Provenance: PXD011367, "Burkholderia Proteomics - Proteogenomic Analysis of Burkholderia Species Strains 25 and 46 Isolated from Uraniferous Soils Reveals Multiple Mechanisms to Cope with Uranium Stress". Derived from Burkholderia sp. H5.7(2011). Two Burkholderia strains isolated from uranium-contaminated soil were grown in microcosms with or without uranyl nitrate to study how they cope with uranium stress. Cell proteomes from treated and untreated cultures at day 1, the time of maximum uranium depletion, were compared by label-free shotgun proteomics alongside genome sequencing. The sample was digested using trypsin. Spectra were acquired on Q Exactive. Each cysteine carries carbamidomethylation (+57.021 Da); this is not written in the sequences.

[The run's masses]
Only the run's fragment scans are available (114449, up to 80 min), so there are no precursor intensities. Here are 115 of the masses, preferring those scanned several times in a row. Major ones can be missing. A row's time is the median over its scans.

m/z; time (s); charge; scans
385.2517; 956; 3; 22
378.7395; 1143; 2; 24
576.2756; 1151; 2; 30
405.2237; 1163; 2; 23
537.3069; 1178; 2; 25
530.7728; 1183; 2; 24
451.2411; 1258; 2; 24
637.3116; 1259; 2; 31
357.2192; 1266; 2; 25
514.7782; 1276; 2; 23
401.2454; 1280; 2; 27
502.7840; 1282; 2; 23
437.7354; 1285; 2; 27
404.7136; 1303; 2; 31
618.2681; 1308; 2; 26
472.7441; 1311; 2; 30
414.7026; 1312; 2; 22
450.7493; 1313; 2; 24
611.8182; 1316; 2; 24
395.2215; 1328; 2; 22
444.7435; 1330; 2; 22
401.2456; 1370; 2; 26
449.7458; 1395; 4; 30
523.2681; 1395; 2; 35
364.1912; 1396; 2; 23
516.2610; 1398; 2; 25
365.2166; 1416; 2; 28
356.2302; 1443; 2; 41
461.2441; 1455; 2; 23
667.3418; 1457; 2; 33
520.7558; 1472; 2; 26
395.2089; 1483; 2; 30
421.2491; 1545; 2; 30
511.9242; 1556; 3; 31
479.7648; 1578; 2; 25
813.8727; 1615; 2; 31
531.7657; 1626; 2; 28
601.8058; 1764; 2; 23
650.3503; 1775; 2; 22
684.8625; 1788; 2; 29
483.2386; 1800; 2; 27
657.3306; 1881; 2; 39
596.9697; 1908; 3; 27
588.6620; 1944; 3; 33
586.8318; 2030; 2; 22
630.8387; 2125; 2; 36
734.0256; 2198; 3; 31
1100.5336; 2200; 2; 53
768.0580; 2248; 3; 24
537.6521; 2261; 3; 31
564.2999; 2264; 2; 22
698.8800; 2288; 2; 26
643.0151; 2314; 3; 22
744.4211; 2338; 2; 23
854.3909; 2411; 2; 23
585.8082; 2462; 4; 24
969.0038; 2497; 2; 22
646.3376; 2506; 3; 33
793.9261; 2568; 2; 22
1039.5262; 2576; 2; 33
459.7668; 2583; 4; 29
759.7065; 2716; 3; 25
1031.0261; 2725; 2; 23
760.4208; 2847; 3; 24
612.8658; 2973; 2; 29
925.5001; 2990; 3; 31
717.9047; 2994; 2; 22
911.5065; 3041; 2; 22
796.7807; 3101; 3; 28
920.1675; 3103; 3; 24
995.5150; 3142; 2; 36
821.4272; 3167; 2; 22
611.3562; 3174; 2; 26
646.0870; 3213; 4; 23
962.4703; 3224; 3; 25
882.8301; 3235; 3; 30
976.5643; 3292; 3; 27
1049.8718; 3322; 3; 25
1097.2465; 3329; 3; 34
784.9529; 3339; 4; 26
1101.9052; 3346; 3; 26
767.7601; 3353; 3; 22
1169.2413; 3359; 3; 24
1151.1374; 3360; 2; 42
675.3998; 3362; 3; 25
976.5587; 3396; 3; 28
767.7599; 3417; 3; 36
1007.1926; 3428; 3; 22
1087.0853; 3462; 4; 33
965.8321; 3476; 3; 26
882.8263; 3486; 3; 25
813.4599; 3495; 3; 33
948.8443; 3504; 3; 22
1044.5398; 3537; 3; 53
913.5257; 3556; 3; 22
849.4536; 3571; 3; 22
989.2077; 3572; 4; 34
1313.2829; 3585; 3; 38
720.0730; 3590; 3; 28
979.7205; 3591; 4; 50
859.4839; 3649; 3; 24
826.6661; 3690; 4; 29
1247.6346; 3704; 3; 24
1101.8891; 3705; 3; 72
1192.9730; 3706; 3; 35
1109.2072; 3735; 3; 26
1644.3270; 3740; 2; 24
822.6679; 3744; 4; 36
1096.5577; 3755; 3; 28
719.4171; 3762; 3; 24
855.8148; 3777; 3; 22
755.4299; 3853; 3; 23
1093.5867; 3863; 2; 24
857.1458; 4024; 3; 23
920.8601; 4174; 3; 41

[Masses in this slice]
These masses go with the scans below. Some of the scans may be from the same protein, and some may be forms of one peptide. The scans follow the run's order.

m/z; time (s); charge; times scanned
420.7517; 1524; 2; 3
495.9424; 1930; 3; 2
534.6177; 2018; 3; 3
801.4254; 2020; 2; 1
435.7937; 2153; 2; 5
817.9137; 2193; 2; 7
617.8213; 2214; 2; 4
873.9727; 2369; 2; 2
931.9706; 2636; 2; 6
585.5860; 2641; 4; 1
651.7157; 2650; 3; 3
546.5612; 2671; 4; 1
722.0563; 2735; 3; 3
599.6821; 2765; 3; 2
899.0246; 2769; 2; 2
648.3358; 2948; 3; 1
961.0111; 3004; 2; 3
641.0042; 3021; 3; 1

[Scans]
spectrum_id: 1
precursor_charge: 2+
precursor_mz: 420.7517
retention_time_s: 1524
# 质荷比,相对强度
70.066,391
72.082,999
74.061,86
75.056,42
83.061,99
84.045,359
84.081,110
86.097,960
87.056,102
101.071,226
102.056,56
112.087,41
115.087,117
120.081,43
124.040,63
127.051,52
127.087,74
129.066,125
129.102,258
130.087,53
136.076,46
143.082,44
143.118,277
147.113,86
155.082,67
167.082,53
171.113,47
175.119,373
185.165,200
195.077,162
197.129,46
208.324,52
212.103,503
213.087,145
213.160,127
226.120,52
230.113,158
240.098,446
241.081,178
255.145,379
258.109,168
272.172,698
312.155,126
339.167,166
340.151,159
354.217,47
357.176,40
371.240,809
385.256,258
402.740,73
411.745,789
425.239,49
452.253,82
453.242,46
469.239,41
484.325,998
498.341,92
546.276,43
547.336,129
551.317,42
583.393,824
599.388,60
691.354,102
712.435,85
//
Proposed peptide: QEVIVPR, 99%
From: Beta sliding clamp (C5615_00020, A0A2S8J4W5, Burkholderia cepacia)
Labelled peaks: 175.119 -> y1, 272.172 -> y2, 371.240 -> y3, 484.325 -> y4, 583.393 -> y5, 712.435 -> y6, 258.109 -> b2, 357.176 -> b3, 255.145 -> y2-17, 354.217 -> y3-17, 240.098 -> b2-18, 241.081 -> b2-17, 339.167 -> b3-18, 340.151 -> b3-17, 452.253 -> b4-18, 551.317 -> b5-18, 101.071 -> a1, 230.113 -> a2, 411.745 -> prec-18^2+, 185.165 -> internal-VI-28, 197.129 -> internal-VP, 213.160 -> internal-VI, 70.066 -> imm P, 72.082 -> imm V, 84.045 -> imm E-18, 86.097 -> imm L/I, 102.056 -> imm E, 112.087 -> imm R-17

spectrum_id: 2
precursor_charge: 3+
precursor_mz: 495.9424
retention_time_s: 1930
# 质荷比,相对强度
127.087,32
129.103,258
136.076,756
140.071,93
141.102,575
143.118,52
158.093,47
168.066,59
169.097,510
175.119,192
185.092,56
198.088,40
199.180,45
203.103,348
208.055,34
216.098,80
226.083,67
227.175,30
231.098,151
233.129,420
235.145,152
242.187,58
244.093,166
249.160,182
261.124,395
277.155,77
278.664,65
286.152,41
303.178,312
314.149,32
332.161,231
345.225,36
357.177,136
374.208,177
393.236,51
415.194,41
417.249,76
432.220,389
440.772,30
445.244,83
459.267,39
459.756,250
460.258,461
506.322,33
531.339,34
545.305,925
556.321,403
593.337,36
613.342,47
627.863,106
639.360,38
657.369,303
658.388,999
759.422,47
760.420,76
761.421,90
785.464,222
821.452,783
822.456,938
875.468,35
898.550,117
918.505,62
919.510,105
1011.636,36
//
Proposed peptide: no peptide assigned

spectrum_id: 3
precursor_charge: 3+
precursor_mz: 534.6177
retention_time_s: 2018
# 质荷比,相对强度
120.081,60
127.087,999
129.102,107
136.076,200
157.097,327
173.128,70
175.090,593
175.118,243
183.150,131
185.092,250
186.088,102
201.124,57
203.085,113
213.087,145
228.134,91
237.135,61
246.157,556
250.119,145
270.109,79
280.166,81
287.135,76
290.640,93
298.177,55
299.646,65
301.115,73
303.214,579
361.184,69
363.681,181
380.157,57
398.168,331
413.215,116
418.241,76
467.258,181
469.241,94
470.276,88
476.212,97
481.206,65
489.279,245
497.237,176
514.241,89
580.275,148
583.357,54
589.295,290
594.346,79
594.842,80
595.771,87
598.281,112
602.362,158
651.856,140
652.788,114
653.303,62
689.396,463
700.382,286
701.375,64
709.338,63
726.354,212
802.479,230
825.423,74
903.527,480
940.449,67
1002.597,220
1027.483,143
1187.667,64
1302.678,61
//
Proposed peptide: AMPDGQVTLSLADKR, 99%
From: Beta sliding clamp (C5615_00020, A0A2S8J4W5, Burkholderia cepacia)
Labelled peaks: 175.118 -> y1, 303.214 -> y2, 418.241 -> y3, 489.279 -> y4, 602.362 -> y5, 689.396 -> y6, 802.479 -> y7, 903.527 -> y8, 1002.597 -> y9, 1187.667 -> y11, 594.346 -> y11^2+, 651.856 -> y12^2+, 700.382 -> y13^2+, 467.258 -> y13^3+, 203.085 -> b2, 175.090 -> a2, 270.109 -> internal-PDG, 301.115 -> internal-DGQ, 398.168 -> internal-PDGQ, 497.237 -> internal-PDGQV, 598.281 -> internal-PDGQVT, 594.842 -> y11^2+ isotope
Further peaks fit a co-eluting peptide: SPLNYSDVHLDDAR, charge 3, m/z 534.59; its peaks: 185.092 -> b2, 246.157 -> y2, 298.177 -> b3, 361.184 -> y3, 476.212 -> y4, 589.295 -> y5, 726.354 -> y6, 825.423 -> y7, 940.449 -> y8, 1027.483 -> y9

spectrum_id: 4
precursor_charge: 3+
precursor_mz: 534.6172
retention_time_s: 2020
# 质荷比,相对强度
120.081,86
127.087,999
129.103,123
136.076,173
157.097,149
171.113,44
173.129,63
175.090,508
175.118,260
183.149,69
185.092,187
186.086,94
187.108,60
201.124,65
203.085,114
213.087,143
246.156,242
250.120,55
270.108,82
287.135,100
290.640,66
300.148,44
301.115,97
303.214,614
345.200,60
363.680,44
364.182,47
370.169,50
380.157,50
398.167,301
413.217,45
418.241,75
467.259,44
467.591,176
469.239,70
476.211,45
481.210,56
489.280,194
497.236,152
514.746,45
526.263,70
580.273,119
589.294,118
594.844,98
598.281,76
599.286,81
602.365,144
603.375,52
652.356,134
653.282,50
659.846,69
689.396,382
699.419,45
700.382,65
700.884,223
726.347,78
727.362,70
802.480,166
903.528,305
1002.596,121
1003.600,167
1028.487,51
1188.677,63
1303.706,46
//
Same precursor as scan 3 and at about the same time. The peaks in common include scan 3's y4, y5, y6, y7, y8, y9, y13^2+ and y13^3+.
Proposed peptide: AMPDGQVTLSLADKR, 99%
From: Beta sliding clamp (C5615_00020, A0A2S8J4W5, Burkholderia cepacia)
Labelled peaks: 175.118 -> y1, 303.214 -> y2, 418.241 -> y3, 489.280 -> y4, 602.365 -> y5, 689.396 -> y6, 345.200 -> y6^2+, 802.480 -> y7, 903.528 -> y8, 1002.596 -> y9, 700.382 -> y13^2+, 467.259 -> y13^3+, 203.085 -> b2, 175.090 -> a2, 270.108 -> internal-PDG, 301.115 -> internal-DGQ, 398.167 -> internal-PDGQ, 497.236 -> internal-PDGQV, 598.281 -> internal-PDGQVT

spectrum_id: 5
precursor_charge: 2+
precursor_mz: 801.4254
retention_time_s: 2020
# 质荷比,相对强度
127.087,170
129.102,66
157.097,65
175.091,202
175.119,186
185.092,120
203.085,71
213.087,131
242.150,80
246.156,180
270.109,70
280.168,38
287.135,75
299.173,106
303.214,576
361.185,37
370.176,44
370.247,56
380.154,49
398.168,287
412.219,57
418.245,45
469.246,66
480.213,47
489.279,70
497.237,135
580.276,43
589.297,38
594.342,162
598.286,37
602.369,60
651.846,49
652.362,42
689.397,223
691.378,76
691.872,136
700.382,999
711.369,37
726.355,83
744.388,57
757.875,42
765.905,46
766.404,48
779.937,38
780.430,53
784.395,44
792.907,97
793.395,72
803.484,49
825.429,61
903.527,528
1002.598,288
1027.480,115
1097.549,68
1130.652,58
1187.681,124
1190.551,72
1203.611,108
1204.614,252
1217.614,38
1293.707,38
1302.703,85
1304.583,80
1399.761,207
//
The same neutral mass as scan 3, in a different charge state and at about the same time. The peaks in common include scan 3's y5, y6, y8, y9, y11, y11^2+, y12^2+ and y13^2+.
Proposed peptide: AMPDGQVTLSLADKR, 99%
From: Beta sliding clamp (C5615_00020, A0A2S8J4W5, Burkholderia cepacia)
Labelled peaks: 175.119 -> y1, 303.214 -> y2, 418.245 -> y3, 489.279 -> y4, 602.369 -> y5, 689.397 -> y6, 903.527 -> y8, 1002.598 -> y9, 1130.652 -> y10, 1187.681 -> y11, 594.342 -> y11^2+, 1302.703 -> y12, 651.846 -> y12^2+, 1399.761 -> y13, 700.382 -> y13^2+, 765.905 -> y14^2+, 203.085 -> b2, 691.378 -> y13-18^2+, 691.872 -> y13-17^2+, 175.091 -> a2, 792.907 -> prec-17^2+, 185.092 -> internal-PD-28, 213.087 -> internal-PD, 270.109 -> internal-PDG, 398.168 -> internal-PDGQ, 497.237 -> internal-PDGQV, 598.286 -> internal-PDGQVT, 766.404 -> y14^2+ isotope

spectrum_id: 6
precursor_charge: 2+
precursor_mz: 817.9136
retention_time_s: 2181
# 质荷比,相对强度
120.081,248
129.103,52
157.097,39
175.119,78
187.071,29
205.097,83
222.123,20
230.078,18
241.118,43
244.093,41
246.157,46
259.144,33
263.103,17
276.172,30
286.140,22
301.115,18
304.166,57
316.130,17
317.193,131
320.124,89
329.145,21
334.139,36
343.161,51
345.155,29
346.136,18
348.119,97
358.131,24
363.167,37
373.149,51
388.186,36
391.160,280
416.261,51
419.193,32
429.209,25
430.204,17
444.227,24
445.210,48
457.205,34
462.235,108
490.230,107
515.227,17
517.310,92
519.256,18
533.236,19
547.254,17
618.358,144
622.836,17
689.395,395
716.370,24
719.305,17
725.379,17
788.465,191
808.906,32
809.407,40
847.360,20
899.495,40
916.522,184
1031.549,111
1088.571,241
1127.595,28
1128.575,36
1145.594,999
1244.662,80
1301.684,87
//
Proposed peptide: ADFGVGGDQVATTVAAR, 99%
From: Beta sliding clamp (C5615_00020, A0A2S8J4W5, Burkholderia cepacia)
Labelled peaks: 175.119 -> y1, 246.157 -> y2, 317.193 -> y3, 416.261 -> y4, 517.310 -> y5, 618.358 -> y6, 689.395 -> y7, 788.465 -> y8, 916.522 -> y9, 1031.549 -> y10, 1088.571 -> y11, 1145.594 -> y12, 1244.662 -> y13, 622.836 -> y13^2+, 1301.684 -> y14, 187.071 -> b2, 334.139 -> b3, 391.160 -> b4, 490.230 -> b5, 547.254 -> b6, 719.305 -> b8, 847.360 -> b9, 899.495 -> y9-17, 1128.575 -> y12-17, 716.370 -> y15-17^2+, 316.130 -> b3-18, 373.149 -> b4-18, 363.167 -> a4, 462.235 -> a5, 519.256 -> a6, 808.906 -> prec-18^2+, 129.103 -> internal-GV-28, 157.097 -> internal-GV, 205.097 -> internal-FG, 230.078 -> internal-GGD, 244.093 -> internal-DQ, 263.103 -> internal-DF, 301.115 -> internal-GDQ, 304.166 -> internal-FGV, 320.124 -> internal-DFG, 329.145 -> internal-VGGD, 343.161 -> internal-DQV, 419.193 -> internal-DFGV, 120.081 -> imm F, 809.407 -> prec-18^2+ isotope

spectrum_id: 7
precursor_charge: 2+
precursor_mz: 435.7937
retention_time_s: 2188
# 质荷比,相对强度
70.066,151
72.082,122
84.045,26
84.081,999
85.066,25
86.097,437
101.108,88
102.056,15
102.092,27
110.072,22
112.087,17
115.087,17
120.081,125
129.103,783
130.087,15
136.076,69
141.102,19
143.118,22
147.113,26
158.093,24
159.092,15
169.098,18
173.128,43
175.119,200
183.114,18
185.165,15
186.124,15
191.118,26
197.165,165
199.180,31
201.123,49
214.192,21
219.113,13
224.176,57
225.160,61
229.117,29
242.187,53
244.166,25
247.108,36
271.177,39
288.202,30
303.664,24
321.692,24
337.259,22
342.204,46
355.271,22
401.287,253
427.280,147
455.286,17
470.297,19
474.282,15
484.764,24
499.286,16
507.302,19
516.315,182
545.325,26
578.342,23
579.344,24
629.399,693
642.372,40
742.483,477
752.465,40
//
Proposed peptide: KLLDILR, 99%
From: Beta sliding clamp (C5615_00020, A0A2S8J4W5, Burkholderia cepacia)
Labelled peaks: 175.119 -> y1, 288.202 -> y2, 401.287 -> y3, 516.315 -> y4, 629.399 -> y5, 742.483 -> y6, 242.187 -> b2, 355.271 -> b3, 470.297 -> b4, 158.093 -> y1-17, 271.177 -> y2-17, 499.286 -> y4-17, 224.176 -> b2-18, 225.160 -> b2-17, 337.259 -> b3-18, 101.108 -> a1, 214.192 -> a2, 427.280 -> prec-17^2+, 201.123 -> internal-LD-28, 229.117 -> internal-LD, 342.204 -> internal-LLD, 455.286 -> internal-LLDI, 84.081 -> imm K-17, 86.097 -> imm L/I, 112.087 -> imm R-17

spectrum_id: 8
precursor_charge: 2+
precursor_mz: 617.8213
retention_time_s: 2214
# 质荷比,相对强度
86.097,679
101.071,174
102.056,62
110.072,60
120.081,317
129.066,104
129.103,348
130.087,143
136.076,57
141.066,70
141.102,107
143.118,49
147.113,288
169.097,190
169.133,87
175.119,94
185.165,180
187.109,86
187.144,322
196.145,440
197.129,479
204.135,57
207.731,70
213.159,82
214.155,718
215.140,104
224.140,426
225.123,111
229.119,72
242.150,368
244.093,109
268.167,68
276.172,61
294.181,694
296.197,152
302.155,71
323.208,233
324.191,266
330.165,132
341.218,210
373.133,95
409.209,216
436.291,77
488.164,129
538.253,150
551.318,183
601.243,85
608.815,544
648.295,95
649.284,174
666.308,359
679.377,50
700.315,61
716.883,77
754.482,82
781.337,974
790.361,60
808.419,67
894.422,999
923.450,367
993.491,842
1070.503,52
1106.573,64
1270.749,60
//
Proposed peptide: QLVLDQEDFK, 99%
From: Polyhydroxyalkanoate biosynthesis repressor PhaR (WJ35_03240, A0A1B4LAP8, Burkholderia ubonensis)
Labelled peaks: 147.113 -> y1, 294.181 -> y2, 409.209 -> y3, 538.253 -> y4, 666.308 -> y5, 781.337 -> y6, 894.422 -> y7, 993.491 -> y8, 1106.573 -> y9, 242.150 -> b2, 341.218 -> b3, 129.103 -> y1-18, 130.087 -> y1-17, 276.172 -> y2-18, 648.295 -> y5-18, 649.284 -> y5-17, 224.140 -> b2-18, 225.123 -> b2-17, 323.208 -> b3-18, 324.191 -> b3-17, 436.291 -> b4-18, 551.318 -> b5-18, 679.377 -> b6-18, 808.419 -> b7-18, 923.450 -> b8-18, 101.071 -> a1, 214.155 -> a2, 608.815 -> prec-18^2+, 185.165 -> internal-LV-28, 213.159 -> internal-LV, 229.119 -> internal-LD, 244.093 -> internal-DQ, 373.133 -> internal-DQE, 488.164 -> internal-DQED, 86.097 -> imm L/I, 102.056 -> imm E, 120.081 -> imm F

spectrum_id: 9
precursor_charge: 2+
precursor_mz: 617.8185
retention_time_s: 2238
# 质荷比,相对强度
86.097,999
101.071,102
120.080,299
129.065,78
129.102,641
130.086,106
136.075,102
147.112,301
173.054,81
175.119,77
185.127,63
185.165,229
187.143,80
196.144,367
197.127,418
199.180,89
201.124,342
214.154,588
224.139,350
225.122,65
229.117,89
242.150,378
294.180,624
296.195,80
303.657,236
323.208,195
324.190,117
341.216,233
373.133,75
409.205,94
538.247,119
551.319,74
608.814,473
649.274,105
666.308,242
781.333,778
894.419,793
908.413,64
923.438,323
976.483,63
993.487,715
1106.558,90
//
Same precursor as scan 8 and at about the same time. Shared peaks include scan 8's y2, y3, y4, y5, y6, y7, y8 and y9.
Proposed peptide: QLVLDQEDFK, 99%
From: Polyhydroxyalkanoate biosynthesis repressor PhaR (WJ35_03240, A0A1B4LAP8, Burkholderia ubonensis)
Labelled peaks: 147.112 -> y1, 294.180 -> y2, 409.205 -> y3, 538.247 -> y4, 666.308 -> y5, 781.333 -> y6, 894.419 -> y7, 993.487 -> y8, 1106.558 -> y9, 242.150 -> b2, 341.216 -> b3, 129.102 -> y1-18, 130.086 -> y1-17, 649.274 -> y5-17, 224.139 -> b2-18, 225.122 -> b2-17, 323.208 -> b3-18, 324.190 -> b3-17, 551.319 -> b5-18, 923.438 -> b8-18, 101.071 -> a1, 214.154 -> a2, 608.814 -> prec-18^2+, 201.124 -> internal-LD-28, 229.117 -> internal-LD, 373.133 -> internal-DQE, 86.097 -> imm L/I, 120.080 -> imm F

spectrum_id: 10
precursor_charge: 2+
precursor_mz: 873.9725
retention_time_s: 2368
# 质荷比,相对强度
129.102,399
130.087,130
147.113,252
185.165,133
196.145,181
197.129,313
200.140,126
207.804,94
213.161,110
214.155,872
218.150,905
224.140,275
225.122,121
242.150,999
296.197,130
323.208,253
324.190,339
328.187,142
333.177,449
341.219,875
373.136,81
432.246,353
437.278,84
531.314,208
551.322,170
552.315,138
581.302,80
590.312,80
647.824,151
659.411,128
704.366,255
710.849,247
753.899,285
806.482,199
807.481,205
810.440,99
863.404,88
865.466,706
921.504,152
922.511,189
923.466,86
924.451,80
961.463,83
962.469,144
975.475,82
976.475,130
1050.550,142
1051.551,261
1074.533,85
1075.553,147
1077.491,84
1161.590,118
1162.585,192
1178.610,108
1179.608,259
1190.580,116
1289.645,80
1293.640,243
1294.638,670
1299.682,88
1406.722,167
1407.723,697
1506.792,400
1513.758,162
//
Compared with scan 8, this peptide measures about 512.30 Da heavier. Shared peaks include scan 8's b2, b3 and y1. Shifted by that mass: that scan's y2 to 806.482 (y7 here), y3 to 921.504 (y8 here), y4 to 1050.550 (y9 here), y5 to 1178.610 (y10 here), y6 to 1293.640 (y11 here).
Proposed peptide: QLVLDQEDFKVVDAK, 99%
From: Polyhydroxyalkanoate biosynthesis repressor PhaR (WJ35_03240, A0A1B4LAP8, Burkholderia ubonensis)
Labelled peaks: 147.113 -> y1, 218.150 -> y2, 333.177 -> y3, 432.246 -> y4, 531.314 -> y5, 659.411 -> y6, 806.482 -> y7, 921.504 -> y8, 1050.550 -> y9, 1178.610 -> y10, 1293.640 -> y11, 1406.722 -> y12, 242.150 -> b2, 341.219 -> b3, 129.102 -> y1-18, 130.087 -> y1-17, 200.140 -> y2-18, 1161.590 -> y10-17, 224.140 -> b2-18, 225.122 -> b2-17, 323.208 -> b3-18, 324.190 -> b3-17, 437.278 -> b4-17, 551.322 -> b5-18, 214.155 -> a2, 185.165 -> internal-LV-28, 213.161 -> internal-LV, 328.187 -> internal-VLD, 373.136 -> internal-DQE, 807.481 -> y7 isotope

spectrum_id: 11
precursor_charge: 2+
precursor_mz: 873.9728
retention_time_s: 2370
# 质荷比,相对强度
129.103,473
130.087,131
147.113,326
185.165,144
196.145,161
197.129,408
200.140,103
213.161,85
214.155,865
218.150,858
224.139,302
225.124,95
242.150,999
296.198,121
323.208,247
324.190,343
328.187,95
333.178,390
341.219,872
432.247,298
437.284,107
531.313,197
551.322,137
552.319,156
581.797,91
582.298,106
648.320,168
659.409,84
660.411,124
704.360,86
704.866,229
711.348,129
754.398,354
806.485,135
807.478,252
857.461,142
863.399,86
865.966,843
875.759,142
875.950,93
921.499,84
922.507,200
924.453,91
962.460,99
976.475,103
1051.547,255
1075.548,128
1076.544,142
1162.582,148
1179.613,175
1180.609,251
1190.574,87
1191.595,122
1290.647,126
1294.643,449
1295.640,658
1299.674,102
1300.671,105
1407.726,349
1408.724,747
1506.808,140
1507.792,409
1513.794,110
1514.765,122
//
The same precursor as scan 10 and at about the same time. Shared peaks include scan 10's y1, y2, y3, y4, y5, y6, y7 and y8.
Proposed peptide: QLVLDQEDFKVVDAK, 99%
From: Polyhydroxyalkanoate biosynthesis repressor PhaR (WJ35_03240, A0A1B4LAP8, Burkholderia ubonensis)
Labelled peaks: 147.113 -> y1, 218.150 -> y2, 333.178 -> y3, 432.247 -> y4, 531.313 -> y5, 659.409 -> y6, 806.485 -> y7, 921.499 -> y8, 242.150 -> b2, 341.219 -> b3, 129.103 -> y1-18, 130.087 -> y1-17, 200.140 -> y2-18, 224.139 -> b2-18, 225.124 -> b2-17, 323.208 -> b3-18, 324.190 -> b3-17, 551.322 -> b5-18, 214.155 -> a2, 328.187 -> internal-VLD

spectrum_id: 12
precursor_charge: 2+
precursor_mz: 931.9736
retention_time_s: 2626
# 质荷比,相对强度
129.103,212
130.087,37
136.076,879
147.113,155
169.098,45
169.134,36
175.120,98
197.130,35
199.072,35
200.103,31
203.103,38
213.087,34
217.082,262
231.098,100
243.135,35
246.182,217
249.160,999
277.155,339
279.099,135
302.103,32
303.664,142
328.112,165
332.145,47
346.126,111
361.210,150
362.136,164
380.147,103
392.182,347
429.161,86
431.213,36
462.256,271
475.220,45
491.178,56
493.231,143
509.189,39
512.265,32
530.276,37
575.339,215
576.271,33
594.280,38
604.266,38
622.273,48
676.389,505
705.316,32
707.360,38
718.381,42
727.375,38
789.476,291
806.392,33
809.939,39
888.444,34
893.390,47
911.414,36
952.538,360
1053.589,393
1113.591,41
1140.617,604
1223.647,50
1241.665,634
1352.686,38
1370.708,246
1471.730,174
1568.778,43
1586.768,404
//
Proposed peptide: LYDTETSTYITLTDVK, 99%
From: Polyhydroxyalkanoate biosynthesis repressor PhaR (WJ35_03240, A0A1B4LAP8, Burkholderia ubonensis)
Labelled peaks: 147.113 -> y1, 246.182 -> y2, 361.210 -> y3, 462.256 -> y4, 575.339 -> y5, 676.389 -> y6, 789.476 -> y7, 952.538 -> y8, 1053.589 -> y9, 1140.617 -> y10, 1241.665 -> y11, 1370.708 -> y12, 277.155 -> b2, 392.182 -> b3, 493.231 -> b4, 622.273 -> b5, 129.103 -> y1-18, 130.087 -> y1-17, 1223.647 -> y11-18, 1352.686 -> y12-18, 727.375 -> y13-18^2+, 1568.778 -> y14-18, 475.220 -> b4-18, 604.266 -> b5-18, 705.316 -> b6-18, 893.390 -> b8-18, 249.160 -> a2, 594.280 -> a5, 199.072 -> internal-DT-18, 203.103 -> internal-TE-28, 213.087 -> internal-TE-18, 217.082 -> internal-DT, 231.098 -> internal-TE, 279.099 -> internal-YD, 328.112 -> internal-DTE-18, 332.145 -> internal-TET, 346.126 -> internal-DTE, 362.136 -> internal-YDT-18, 380.147 -> internal-YDT, 431.213 -> internal-TLTD, 509.189 -> internal-YDTE, 136.076 -> imm Y

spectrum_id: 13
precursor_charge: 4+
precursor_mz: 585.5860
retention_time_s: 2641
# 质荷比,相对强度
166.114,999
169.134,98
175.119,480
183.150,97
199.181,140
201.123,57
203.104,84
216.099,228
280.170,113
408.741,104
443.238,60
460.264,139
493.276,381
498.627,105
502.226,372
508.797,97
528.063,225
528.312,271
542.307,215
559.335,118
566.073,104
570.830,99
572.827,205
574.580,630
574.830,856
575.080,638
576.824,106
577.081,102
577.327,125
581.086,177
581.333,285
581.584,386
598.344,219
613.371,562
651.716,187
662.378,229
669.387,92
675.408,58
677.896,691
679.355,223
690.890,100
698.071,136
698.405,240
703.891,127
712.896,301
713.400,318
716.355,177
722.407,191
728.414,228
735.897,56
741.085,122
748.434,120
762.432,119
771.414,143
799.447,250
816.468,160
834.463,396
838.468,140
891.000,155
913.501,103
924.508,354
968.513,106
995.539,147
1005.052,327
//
Proposed peptide: TERDTLLRPLQTVSGIVERR, 99%
From: Beta sliding clamp (C5615_00020, A0A2S8J4W5, Burkholderia cepacia)
Labelled peaks: 175.119 -> y1, 166.114 -> y2^2+, 460.264 -> y3, 559.335 -> y4, 280.170 -> y4^2+, 816.468 -> y7, 408.741 -> y7^2+, 508.797 -> y9^2+, 572.827 -> y10^2+, 677.896 -> y12^2+, 613.371 -> y16^3+, 651.716 -> y17^3+, 528.063 -> y18^4+, 502.226 -> b4, 716.355 -> b6, 493.276 -> b8^2+, 598.344 -> b10^2+, 662.378 -> b11^2+, 712.896 -> b12^2+, 762.432 -> b13^2+, 834.463 -> b15^2+, 891.000 -> b16^2+, 1005.052 -> b18^2+, 722.407 -> b19^3+, 443.238 -> y3-17, 542.307 -> y4-17, 799.447 -> y7-17, 669.387 -> y12-17^2+, 968.513 -> b8-17, 703.891 -> b12-18^2+, 203.104 -> a2, 581.086 -> prec-18^4+, 581.333 -> prec-17^4+, 201.123 -> internal-TV, 528.312 -> y18^4+ isotope, 581.584 -> prec-17^4+ isotope, 713.400 -> b12^2+ isotope

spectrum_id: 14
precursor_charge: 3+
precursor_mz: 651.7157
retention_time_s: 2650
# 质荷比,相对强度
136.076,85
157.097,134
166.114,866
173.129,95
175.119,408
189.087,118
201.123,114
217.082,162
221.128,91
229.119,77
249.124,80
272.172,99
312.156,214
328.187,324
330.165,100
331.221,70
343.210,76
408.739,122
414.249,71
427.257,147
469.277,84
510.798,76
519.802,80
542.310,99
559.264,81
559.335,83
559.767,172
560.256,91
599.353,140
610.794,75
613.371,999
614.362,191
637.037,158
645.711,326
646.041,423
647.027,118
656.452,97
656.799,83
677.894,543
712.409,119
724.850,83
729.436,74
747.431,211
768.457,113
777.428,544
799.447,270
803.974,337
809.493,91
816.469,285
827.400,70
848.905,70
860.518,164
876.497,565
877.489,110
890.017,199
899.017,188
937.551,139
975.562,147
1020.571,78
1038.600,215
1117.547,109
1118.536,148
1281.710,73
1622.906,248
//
Compared with scan 13, the neutral mass is about 386.19 Da lighter. Recurring here: scan 13's y1, y2^2+, y4, y7, y7^2+, y12^2+ and y16^3+. Moved by the same mass, divided by the ion's charge: that scan's b6 to 330.165 (b3 here), b11^2+ to 469.277 (b8^2+ here), b12^2+ to 519.802 (b9^2+ here).
Proposed peptide: DTLLRPLQTVSGIVERR, 99%
From: Beta sliding clamp (C5615_00020, A0A2S8J4W5, Burkholderia cepacia)
Labelled peaks: 175.119 -> y1, 331.221 -> y2, 166.114 -> y2^2+, 559.335 -> y4, 729.436 -> y6, 816.469 -> y7, 408.739 -> y7^2+, 677.894 -> y12^2+, 613.371 -> y16^3+, 217.082 -> b2, 330.165 -> b3, 599.353 -> b5, 809.493 -> b7, 937.551 -> b8, 469.277 -> b8^2+, 1038.600 -> b9, 519.802 -> b9^2+, 1281.710 -> b12, 747.431 -> b14^2+, 1622.906 -> b15, 890.017 -> b16^2+, 542.310 -> y4-17, 712.409 -> y6-17, 799.447 -> y7-17, 803.974 -> y14-17^2+, 860.518 -> y15-17^2+, 312.156 -> b3-18, 1020.571 -> b9-18, 510.798 -> b9-18^2+, 189.087 -> a2, 645.711 -> prec-18^3+, 646.041 -> prec-17^3+, 173.129 -> internal-TV-28, 201.123 -> internal-TV, 229.119 -> internal-VE

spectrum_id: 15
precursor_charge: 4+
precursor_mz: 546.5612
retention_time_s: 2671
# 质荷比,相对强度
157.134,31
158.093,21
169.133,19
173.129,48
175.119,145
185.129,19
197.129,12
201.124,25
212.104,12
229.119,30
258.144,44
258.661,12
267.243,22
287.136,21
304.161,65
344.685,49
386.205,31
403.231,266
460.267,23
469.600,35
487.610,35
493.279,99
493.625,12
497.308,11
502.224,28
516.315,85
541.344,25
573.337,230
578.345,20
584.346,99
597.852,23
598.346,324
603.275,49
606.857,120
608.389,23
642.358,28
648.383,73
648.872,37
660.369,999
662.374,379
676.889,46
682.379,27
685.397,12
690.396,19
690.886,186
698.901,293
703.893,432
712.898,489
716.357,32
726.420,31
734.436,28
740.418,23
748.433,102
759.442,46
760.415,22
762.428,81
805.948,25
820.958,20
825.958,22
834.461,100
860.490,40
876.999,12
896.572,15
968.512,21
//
Relative to scan 13, this peptide measures about 156.10 Da lighter. Shared peaks include scan 13's b6, b8^2+, b10^2+, b11^2+, b12^2+, b13^2+, b15^2+ and y1. Shifted by that mass: that scan's y3 to 304.161 (y2 here), y4 to 403.231 (y3 here), y7 to 660.369 (y6 here).
Proposed peptide: TERDTLLRPLQTVSGIVER, 99%
From: Beta sliding clamp (C5615_00020, A0A2S8J4W5, Burkholderia cepacia)
Labelled peaks: 175.119 -> y1, 304.161 -> y2, 403.231 -> y3, 516.315 -> y4, 258.661 -> y4^2+, 573.337 -> y5, 660.369 -> y6, 759.442 -> y7, 860.490 -> y8, 734.436 -> y13^2+, 502.224 -> b4, 603.275 -> b5, 716.357 -> b6, 493.279 -> b8^2+, 598.346 -> b10^2+, 662.374 -> b11^2+, 712.898 -> b12^2+, 762.428 -> b13^2+, 805.948 -> b14^2+, 834.461 -> b15^2+, 158.093 -> y1-17, 287.136 -> y2-17, 386.205 -> y3-17, 642.358 -> y6-18, 968.512 -> b8-17, 703.893 -> b12-18^2+, 173.129 -> internal-TV-28, 201.124 -> internal-TV, 229.119 -> internal-VE, 258.144 -> internal-SGI

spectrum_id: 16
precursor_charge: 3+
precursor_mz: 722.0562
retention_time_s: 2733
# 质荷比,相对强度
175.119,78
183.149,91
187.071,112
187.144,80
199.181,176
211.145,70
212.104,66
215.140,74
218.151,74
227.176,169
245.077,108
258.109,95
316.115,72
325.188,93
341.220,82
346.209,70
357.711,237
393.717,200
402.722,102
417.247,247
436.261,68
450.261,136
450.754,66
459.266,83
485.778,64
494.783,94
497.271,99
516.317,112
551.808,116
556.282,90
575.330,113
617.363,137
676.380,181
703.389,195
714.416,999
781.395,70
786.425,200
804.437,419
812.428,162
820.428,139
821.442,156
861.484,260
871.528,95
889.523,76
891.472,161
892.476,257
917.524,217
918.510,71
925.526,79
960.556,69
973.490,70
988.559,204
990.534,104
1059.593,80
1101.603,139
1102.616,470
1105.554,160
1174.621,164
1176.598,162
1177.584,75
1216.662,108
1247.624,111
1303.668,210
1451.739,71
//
Proposed peptide: SRFALQTLAADEFPTVAQAK, 99%
From: Beta sliding clamp (C5615_00020, A0A2S8J4W5, Burkholderia cepacia)
Labelled peaks: 218.151 -> y2, 346.209 -> y3, 417.247 -> y4, 516.317 -> y5, 617.363 -> y6, 714.416 -> y7, 357.711 -> y7^2+, 861.484 -> y8, 990.534 -> y9, 1105.554 -> y10, 1176.598 -> y11, 1247.624 -> y12, 575.330 -> b5, 703.389 -> b6, 804.437 -> b7, 402.722 -> b7^2+, 917.524 -> b8, 459.266 -> b8^2+, 988.559 -> b9, 494.783 -> b9^2+, 1059.593 -> b10, 1174.621 -> b11, 1303.668 -> b12, 786.425 -> b7-18, 393.717 -> b7-18^2+, 450.261 -> b8-18^2+, 450.754 -> b8-17^2+, 485.778 -> b9-18^2+, 889.523 -> a8, 187.071 -> internal-AD, 187.144 -> internal-TL-28, 215.140 -> internal-TL, 245.077 -> internal-DE, 258.109 -> internal-AAD, 316.115 -> internal-ADE, 497.271 -> internal-PTVAQ

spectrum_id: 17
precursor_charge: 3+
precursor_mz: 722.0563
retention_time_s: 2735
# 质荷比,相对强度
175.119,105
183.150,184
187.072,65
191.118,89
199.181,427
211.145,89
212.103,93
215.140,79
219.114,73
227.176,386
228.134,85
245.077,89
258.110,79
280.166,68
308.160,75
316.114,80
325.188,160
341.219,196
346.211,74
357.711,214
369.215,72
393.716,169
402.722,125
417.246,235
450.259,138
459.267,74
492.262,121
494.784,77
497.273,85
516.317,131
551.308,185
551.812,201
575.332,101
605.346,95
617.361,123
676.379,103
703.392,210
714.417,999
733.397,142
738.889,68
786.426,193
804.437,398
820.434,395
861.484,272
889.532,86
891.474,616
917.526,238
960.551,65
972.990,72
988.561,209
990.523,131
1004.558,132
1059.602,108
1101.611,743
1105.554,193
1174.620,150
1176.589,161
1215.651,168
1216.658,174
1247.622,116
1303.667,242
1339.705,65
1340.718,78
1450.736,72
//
Same precursor as scan 16 and at about the same time. Shared peaks include that scan's y6, y7, y7^2+, y8, y9, y10, y11 and y12.
Proposed peptide: SRFALQTLAADEFPTVAQAK, 99%
From: Beta sliding clamp (C5615_00020, A0A2S8J4W5, Burkholderia cepacia)
Labelled peaks: 346.211 -> y3, 417.246 -> y4, 516.317 -> y5, 617.361 -> y6, 714.417 -> y7, 357.711 -> y7^2+, 861.484 -> y8, 990.523 -> y9, 1105.554 -> y10, 1176.589 -> y11, 1247.622 -> y12, 575.332 -> b5, 703.392 -> b6, 804.437 -> b7, 402.722 -> b7^2+, 917.526 -> b8, 459.267 -> b8^2+, 988.561 -> b9, 494.784 -> b9^2+, 1059.602 -> b10, 1174.620 -> b11, 1303.667 -> b12, 1450.736 -> b13, 786.426 -> b7-18, 393.716 -> b7-18^2+, 450.259 -> b8-18^2+, 889.532 -> a8, 187.072 -> internal-AD, 191.118 -> internal-FA-28, 215.140 -> internal-TL, 219.114 -> internal-FA, 245.077 -> internal-DE, 258.110 -> internal-AAD, 316.114 -> internal-ADE, 369.215 -> internal-PTVA, 497.273 -> internal-PTVAQ

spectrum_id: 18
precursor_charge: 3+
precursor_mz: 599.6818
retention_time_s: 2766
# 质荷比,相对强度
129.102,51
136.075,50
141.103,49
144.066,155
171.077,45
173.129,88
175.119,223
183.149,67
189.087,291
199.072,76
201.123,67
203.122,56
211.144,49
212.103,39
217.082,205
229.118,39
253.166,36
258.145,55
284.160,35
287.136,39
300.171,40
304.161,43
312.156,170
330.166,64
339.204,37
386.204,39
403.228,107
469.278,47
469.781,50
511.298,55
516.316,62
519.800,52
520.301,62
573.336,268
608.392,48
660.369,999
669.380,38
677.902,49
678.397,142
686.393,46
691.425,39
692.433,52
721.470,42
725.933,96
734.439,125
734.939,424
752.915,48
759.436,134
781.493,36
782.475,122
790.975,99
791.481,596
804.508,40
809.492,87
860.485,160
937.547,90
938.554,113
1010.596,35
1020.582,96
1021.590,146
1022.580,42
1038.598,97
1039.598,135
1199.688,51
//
Compared with scan 14, the neutral mass is about 156.10 Da lighter. Recurring here: that scan's b2, b3, b7, b8, b8^2+, b9, b9^2+ and y1. Shifted by that mass: that scan's y4 to 403.228 (y3 here), y6 to 573.336 (y5 here), y7 to 660.369 (y6 here).
Proposed peptide: DTLLRPLQTVSGIVER, 99%
From: Beta sliding clamp (C5615_00020, A0A2S8J4W5, Burkholderia cepacia)
Labelled peaks: 175.119 -> y1, 304.161 -> y2, 403.228 -> y3, 516.316 -> y4, 573.336 -> y5, 660.369 -> y6, 759.436 -> y7, 860.485 -> y8, 677.902 -> y12^2+, 734.439 -> y13^2+, 790.975 -> y14^2+, 217.082 -> b2, 330.166 -> b3, 809.492 -> b7, 937.547 -> b8, 469.278 -> b8^2+, 1038.598 -> b9, 519.800 -> b9^2+, 287.136 -> y2-17, 386.204 -> y3-17, 669.380 -> y12-17^2+, 199.072 -> b2-18, 312.156 -> b3-18, 678.397 -> b6-18, 791.481 -> b7-18, 1020.582 -> b9-18, 189.087 -> a2, 781.493 -> a7, 1010.596 -> a9, 173.129 -> internal-TV-28, 183.149 -> internal-PL-28, 201.123 -> internal-TV, 211.144 -> internal-PL, 229.118 -> internal-VE, 258.145 -> internal-SGI, 339.204 -> internal-PLQ, 469.781 -> b8^2+ isotope, 520.301 -> b9^2+ isotope

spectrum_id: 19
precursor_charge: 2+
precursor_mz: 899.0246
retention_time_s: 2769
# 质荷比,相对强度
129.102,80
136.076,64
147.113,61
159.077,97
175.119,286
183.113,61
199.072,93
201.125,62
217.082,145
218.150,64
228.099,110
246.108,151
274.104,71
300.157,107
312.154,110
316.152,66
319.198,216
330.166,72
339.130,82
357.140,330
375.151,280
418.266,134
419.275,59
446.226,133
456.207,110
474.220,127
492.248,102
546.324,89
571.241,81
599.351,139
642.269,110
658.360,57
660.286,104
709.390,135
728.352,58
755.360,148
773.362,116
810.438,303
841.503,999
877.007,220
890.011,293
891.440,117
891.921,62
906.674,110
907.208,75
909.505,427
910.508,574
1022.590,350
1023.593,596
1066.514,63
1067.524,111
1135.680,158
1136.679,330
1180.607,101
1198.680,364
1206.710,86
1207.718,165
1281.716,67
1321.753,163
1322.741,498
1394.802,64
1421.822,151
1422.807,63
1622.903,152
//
Same neutral mass as scan 18, at another charge and at about the same time. Recurring here: that scan's b2, b3 and y1.
Proposed peptide: DTLLRPLQTVSGIVER, 90%
From: Beta sliding clamp (C5615_00020, A0A2S8J4W5, Burkholderia cepacia)
Labelled peaks: 175.119 -> y1, 1198.680 -> y11, 841.503 -> y15^2+, 217.082 -> b2, 330.166 -> b3, 599.351 -> b5, 1281.716 -> b12, 1394.802 -> b13, 1622.903 -> b15, 199.072 -> b2-18, 312.154 -> b3-18, 890.011 -> prec-18^2+

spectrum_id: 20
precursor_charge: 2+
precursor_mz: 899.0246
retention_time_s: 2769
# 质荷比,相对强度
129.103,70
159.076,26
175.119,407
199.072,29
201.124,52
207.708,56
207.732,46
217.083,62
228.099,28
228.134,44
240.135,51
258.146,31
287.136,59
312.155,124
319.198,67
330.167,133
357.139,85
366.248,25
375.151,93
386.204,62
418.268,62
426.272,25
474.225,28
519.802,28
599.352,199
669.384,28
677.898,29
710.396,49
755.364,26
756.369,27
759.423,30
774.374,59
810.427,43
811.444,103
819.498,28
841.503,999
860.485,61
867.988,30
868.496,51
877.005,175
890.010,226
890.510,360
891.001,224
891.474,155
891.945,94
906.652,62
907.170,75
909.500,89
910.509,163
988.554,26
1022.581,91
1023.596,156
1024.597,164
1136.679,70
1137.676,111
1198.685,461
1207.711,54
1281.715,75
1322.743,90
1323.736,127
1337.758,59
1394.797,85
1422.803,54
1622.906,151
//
Same precursor as scan 19 and at about the same time. Recurring here: scan 19's b3, b5, b12, b13, b15, y1, y11 and y15^2+.
Proposed peptide: DTLLRPLQTVSGIVER, 99%
From: Beta sliding clamp (C5615_00020, A0A2S8J4W5, Burkholderia cepacia)
Labelled peaks: 175.119 -> y1, 759.423 -> y7, 860.485 -> y8, 988.554 -> y9, 1198.685 -> y11, 677.898 -> y12^2+, 841.503 -> y15^2+, 217.083 -> b2, 330.167 -> b3, 599.352 -> b5, 519.802 -> b9^2+, 1137.676 -> b10, 1281.715 -> b12, 1394.797 -> b13, 1622.906 -> b15, 287.136 -> y2-17, 386.204 -> y3-17, 1337.758 -> y12-17, 669.384 -> y12-17^2+, 199.072 -> b2-18, 312.155 -> b3-18, 890.010 -> prec-18^2+, 890.510 -> prec-17^2+, 201.124 -> internal-TV, 240.135 -> internal-SGI-18, 258.146 -> internal-SGI

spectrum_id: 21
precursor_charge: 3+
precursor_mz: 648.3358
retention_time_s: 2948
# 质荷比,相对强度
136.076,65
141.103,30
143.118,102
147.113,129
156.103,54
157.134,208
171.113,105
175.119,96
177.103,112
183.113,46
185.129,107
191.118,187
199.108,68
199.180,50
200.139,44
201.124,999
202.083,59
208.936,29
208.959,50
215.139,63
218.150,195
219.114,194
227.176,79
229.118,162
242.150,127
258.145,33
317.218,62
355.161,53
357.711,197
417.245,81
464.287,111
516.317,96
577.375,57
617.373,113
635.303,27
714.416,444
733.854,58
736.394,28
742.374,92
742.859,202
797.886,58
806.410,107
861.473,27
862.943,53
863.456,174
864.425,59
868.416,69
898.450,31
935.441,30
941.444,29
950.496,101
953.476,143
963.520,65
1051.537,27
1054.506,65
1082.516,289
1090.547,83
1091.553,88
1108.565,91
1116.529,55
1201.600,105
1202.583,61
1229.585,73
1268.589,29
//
Relative to scan 16, the neutral mass is about 221.16 Da lighter. Recurring here: that scan's y2, y4, y5, y6, y7, y7^2+ and y8. Moved by the same mass: that scan's b11 to 953.476 (b9 here), b12 to 1082.516 (b10 here).
Proposed peptide: FALQTLAADEFPTVAQAK and a sodium ion in place of a proton (+21.982 Da), position not fixed by the fragments, 90%
From: Beta sliding clamp (C5615_00020, A0A2S8J4W5, Burkholderia cepacia)
Labelled peaks: 147.113 -> y1, 218.150 -> y2, 417.245 -> y4, 516.317 -> y5, 617.373 -> y6, 714.416 -> y7, 357.711 -> y7^2+, 861.473 -> y8, 635.303 -> y12^2+, 742.374 -> y14^2+, 806.410 -> y15^2+, 862.943 -> y16^2+, 898.450 -> y17^2+, 219.114 -> b2, 953.476 -> b9, 1082.516 -> b10, 1229.585 -> b11, 200.139 -> y2-18, 201.124 -> y2-17, 733.854 -> y14-17^2+, 797.886 -> y15-17^2+, 935.441 -> b9-18, 191.118 -> a2, 143.118 -> internal-VA-28, 157.134 -> internal-AL-28, 171.113 -> internal-VA, 185.129 -> internal-AL, 199.108 -> internal-PT, 215.139 -> internal-TL, 242.150 -> internal-LQ

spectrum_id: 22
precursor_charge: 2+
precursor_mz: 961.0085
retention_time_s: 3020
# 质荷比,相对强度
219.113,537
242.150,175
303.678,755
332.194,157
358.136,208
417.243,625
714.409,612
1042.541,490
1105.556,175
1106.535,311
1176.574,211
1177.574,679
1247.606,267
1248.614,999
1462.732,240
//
Relative to scan 21, this peptide measures about 21.98 Da lighter. The peaks in common include scan 21's b2, y4 and y7.
Proposed peptide: FALQTLAADEFPTVAQAK, 90%
From: Beta sliding clamp (C5615_00020, A0A2S8J4W5, Burkholderia cepacia)
Labelled peaks: 417.243 -> y4, 714.409 -> y7, 1105.556 -> y10, 1176.574 -> y11, 1247.606 -> y12, 219.113 -> b2, 332.194 -> b3, 242.150 -> internal-LQ

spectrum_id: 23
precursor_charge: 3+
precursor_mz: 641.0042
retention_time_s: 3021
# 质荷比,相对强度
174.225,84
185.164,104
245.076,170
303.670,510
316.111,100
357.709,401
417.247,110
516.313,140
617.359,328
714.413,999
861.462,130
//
Relative to scan 21, the neutral mass is about 21.99 Da lighter. The peaks in common include scan 21's y4, y5, y6, y7 and y7^2+.
Proposed peptide: FALQTLAADEFPTVAQAK, 60%
From: Beta sliding clamp (C5615_00020, A0A2S8J4W5, Burkholderia cepacia), if the peptide is right
Labelled peaks: 417.247 -> y4, 516.313 -> y5, 617.359 -> y6, 714.413 -> y7, 357.709 -> y7^2+, 245.076 -> internal-DE, 316.111 -> internal-ADE

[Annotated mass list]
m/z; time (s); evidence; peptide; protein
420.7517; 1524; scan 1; QEVIVPR; Beta sliding clamp (A0A2S8J4W5)
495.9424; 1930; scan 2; unknown; -
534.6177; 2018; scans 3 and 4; AMPDGQVTLSLADKR; Beta sliding clamp (A0A2S8J4W5)
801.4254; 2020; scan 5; AMPDGQVTLSLADKR; Beta sliding clamp (A0A2S8J4W5)
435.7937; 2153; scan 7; KLLDILR; Beta sliding clamp (A0A2S8J4W5)
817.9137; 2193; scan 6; ADFGVGGDQVATTVAAR; Beta sliding clamp (A0A2S8J4W5)
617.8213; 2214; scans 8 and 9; QLVLDQEDFK; Polyhydroxyalkanoate biosynthesis repressor PhaR (A0A1B4LAP8)
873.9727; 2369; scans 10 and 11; QLVLDQEDFKVVDAK; Polyhydroxyalkanoate biosynthesis repressor PhaR (A0A1B4LAP8)
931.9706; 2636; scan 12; LYDTETSTYITLTDVK; Polyhydroxyalkanoate biosynthesis repressor PhaR (A0A1B4LAP8)
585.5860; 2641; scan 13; TERDTLLRPLQTVSGIVERR; Beta sliding clamp (A0A2S8J4W5)
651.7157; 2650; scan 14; DTLLRPLQTVSGIVERR; Beta sliding clamp (A0A2S8J4W5)
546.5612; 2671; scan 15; TERDTLLRPLQTVSGIVER; Beta sliding clamp (A0A2S8J4W5)
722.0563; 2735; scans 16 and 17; SRFALQTLAADEFPTVAQAK; Beta sliding clamp (A0A2S8J4W5)
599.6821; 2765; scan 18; DTLLRPLQTVSGIVER; Beta sliding clamp (A0A2S8J4W5)
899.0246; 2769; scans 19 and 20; DTLLRPLQTVSGIVER; Beta sliding clamp (A0A2S8J4W5)
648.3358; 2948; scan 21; FALQTLAADEFPTVAQAK, carrying a sodium ion in place of a proton (+21.982 Da) at an undetermined site; Beta sliding clamp (A0A2S8J4W5)
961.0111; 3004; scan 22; FALQTLAADEFPTVAQAK; Beta sliding clamp (A0A2S8J4W5)
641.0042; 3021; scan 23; FALQTLAADEFPTVAQAK (uncertain); Beta sliding clamp (A0A2S8J4W5), if the peptide is right

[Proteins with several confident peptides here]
- Scans 1, 3, 4, 5, 6, 7, 13, 14, 15, 16, 17, 18, 19, 20, 21 and 22: 10 peptides of Beta sliding clamp (C5615_00020, A0A2S8J4W5, Burkholderia cepacia). These scans cover residues 6-25, 58-96, 104-123 and 193-199 of its 368 residues. Scan 23 may belong here too.
- Scans 8, 9, 10, 11 and 12: 3 peptides of Polyhydroxyalkanoate biosynthesis repressor PhaR (WJ35_03240, A0A1B4LAP8, Burkholderia ubonensis). These scans cover residues 20-50 of its 188 residues.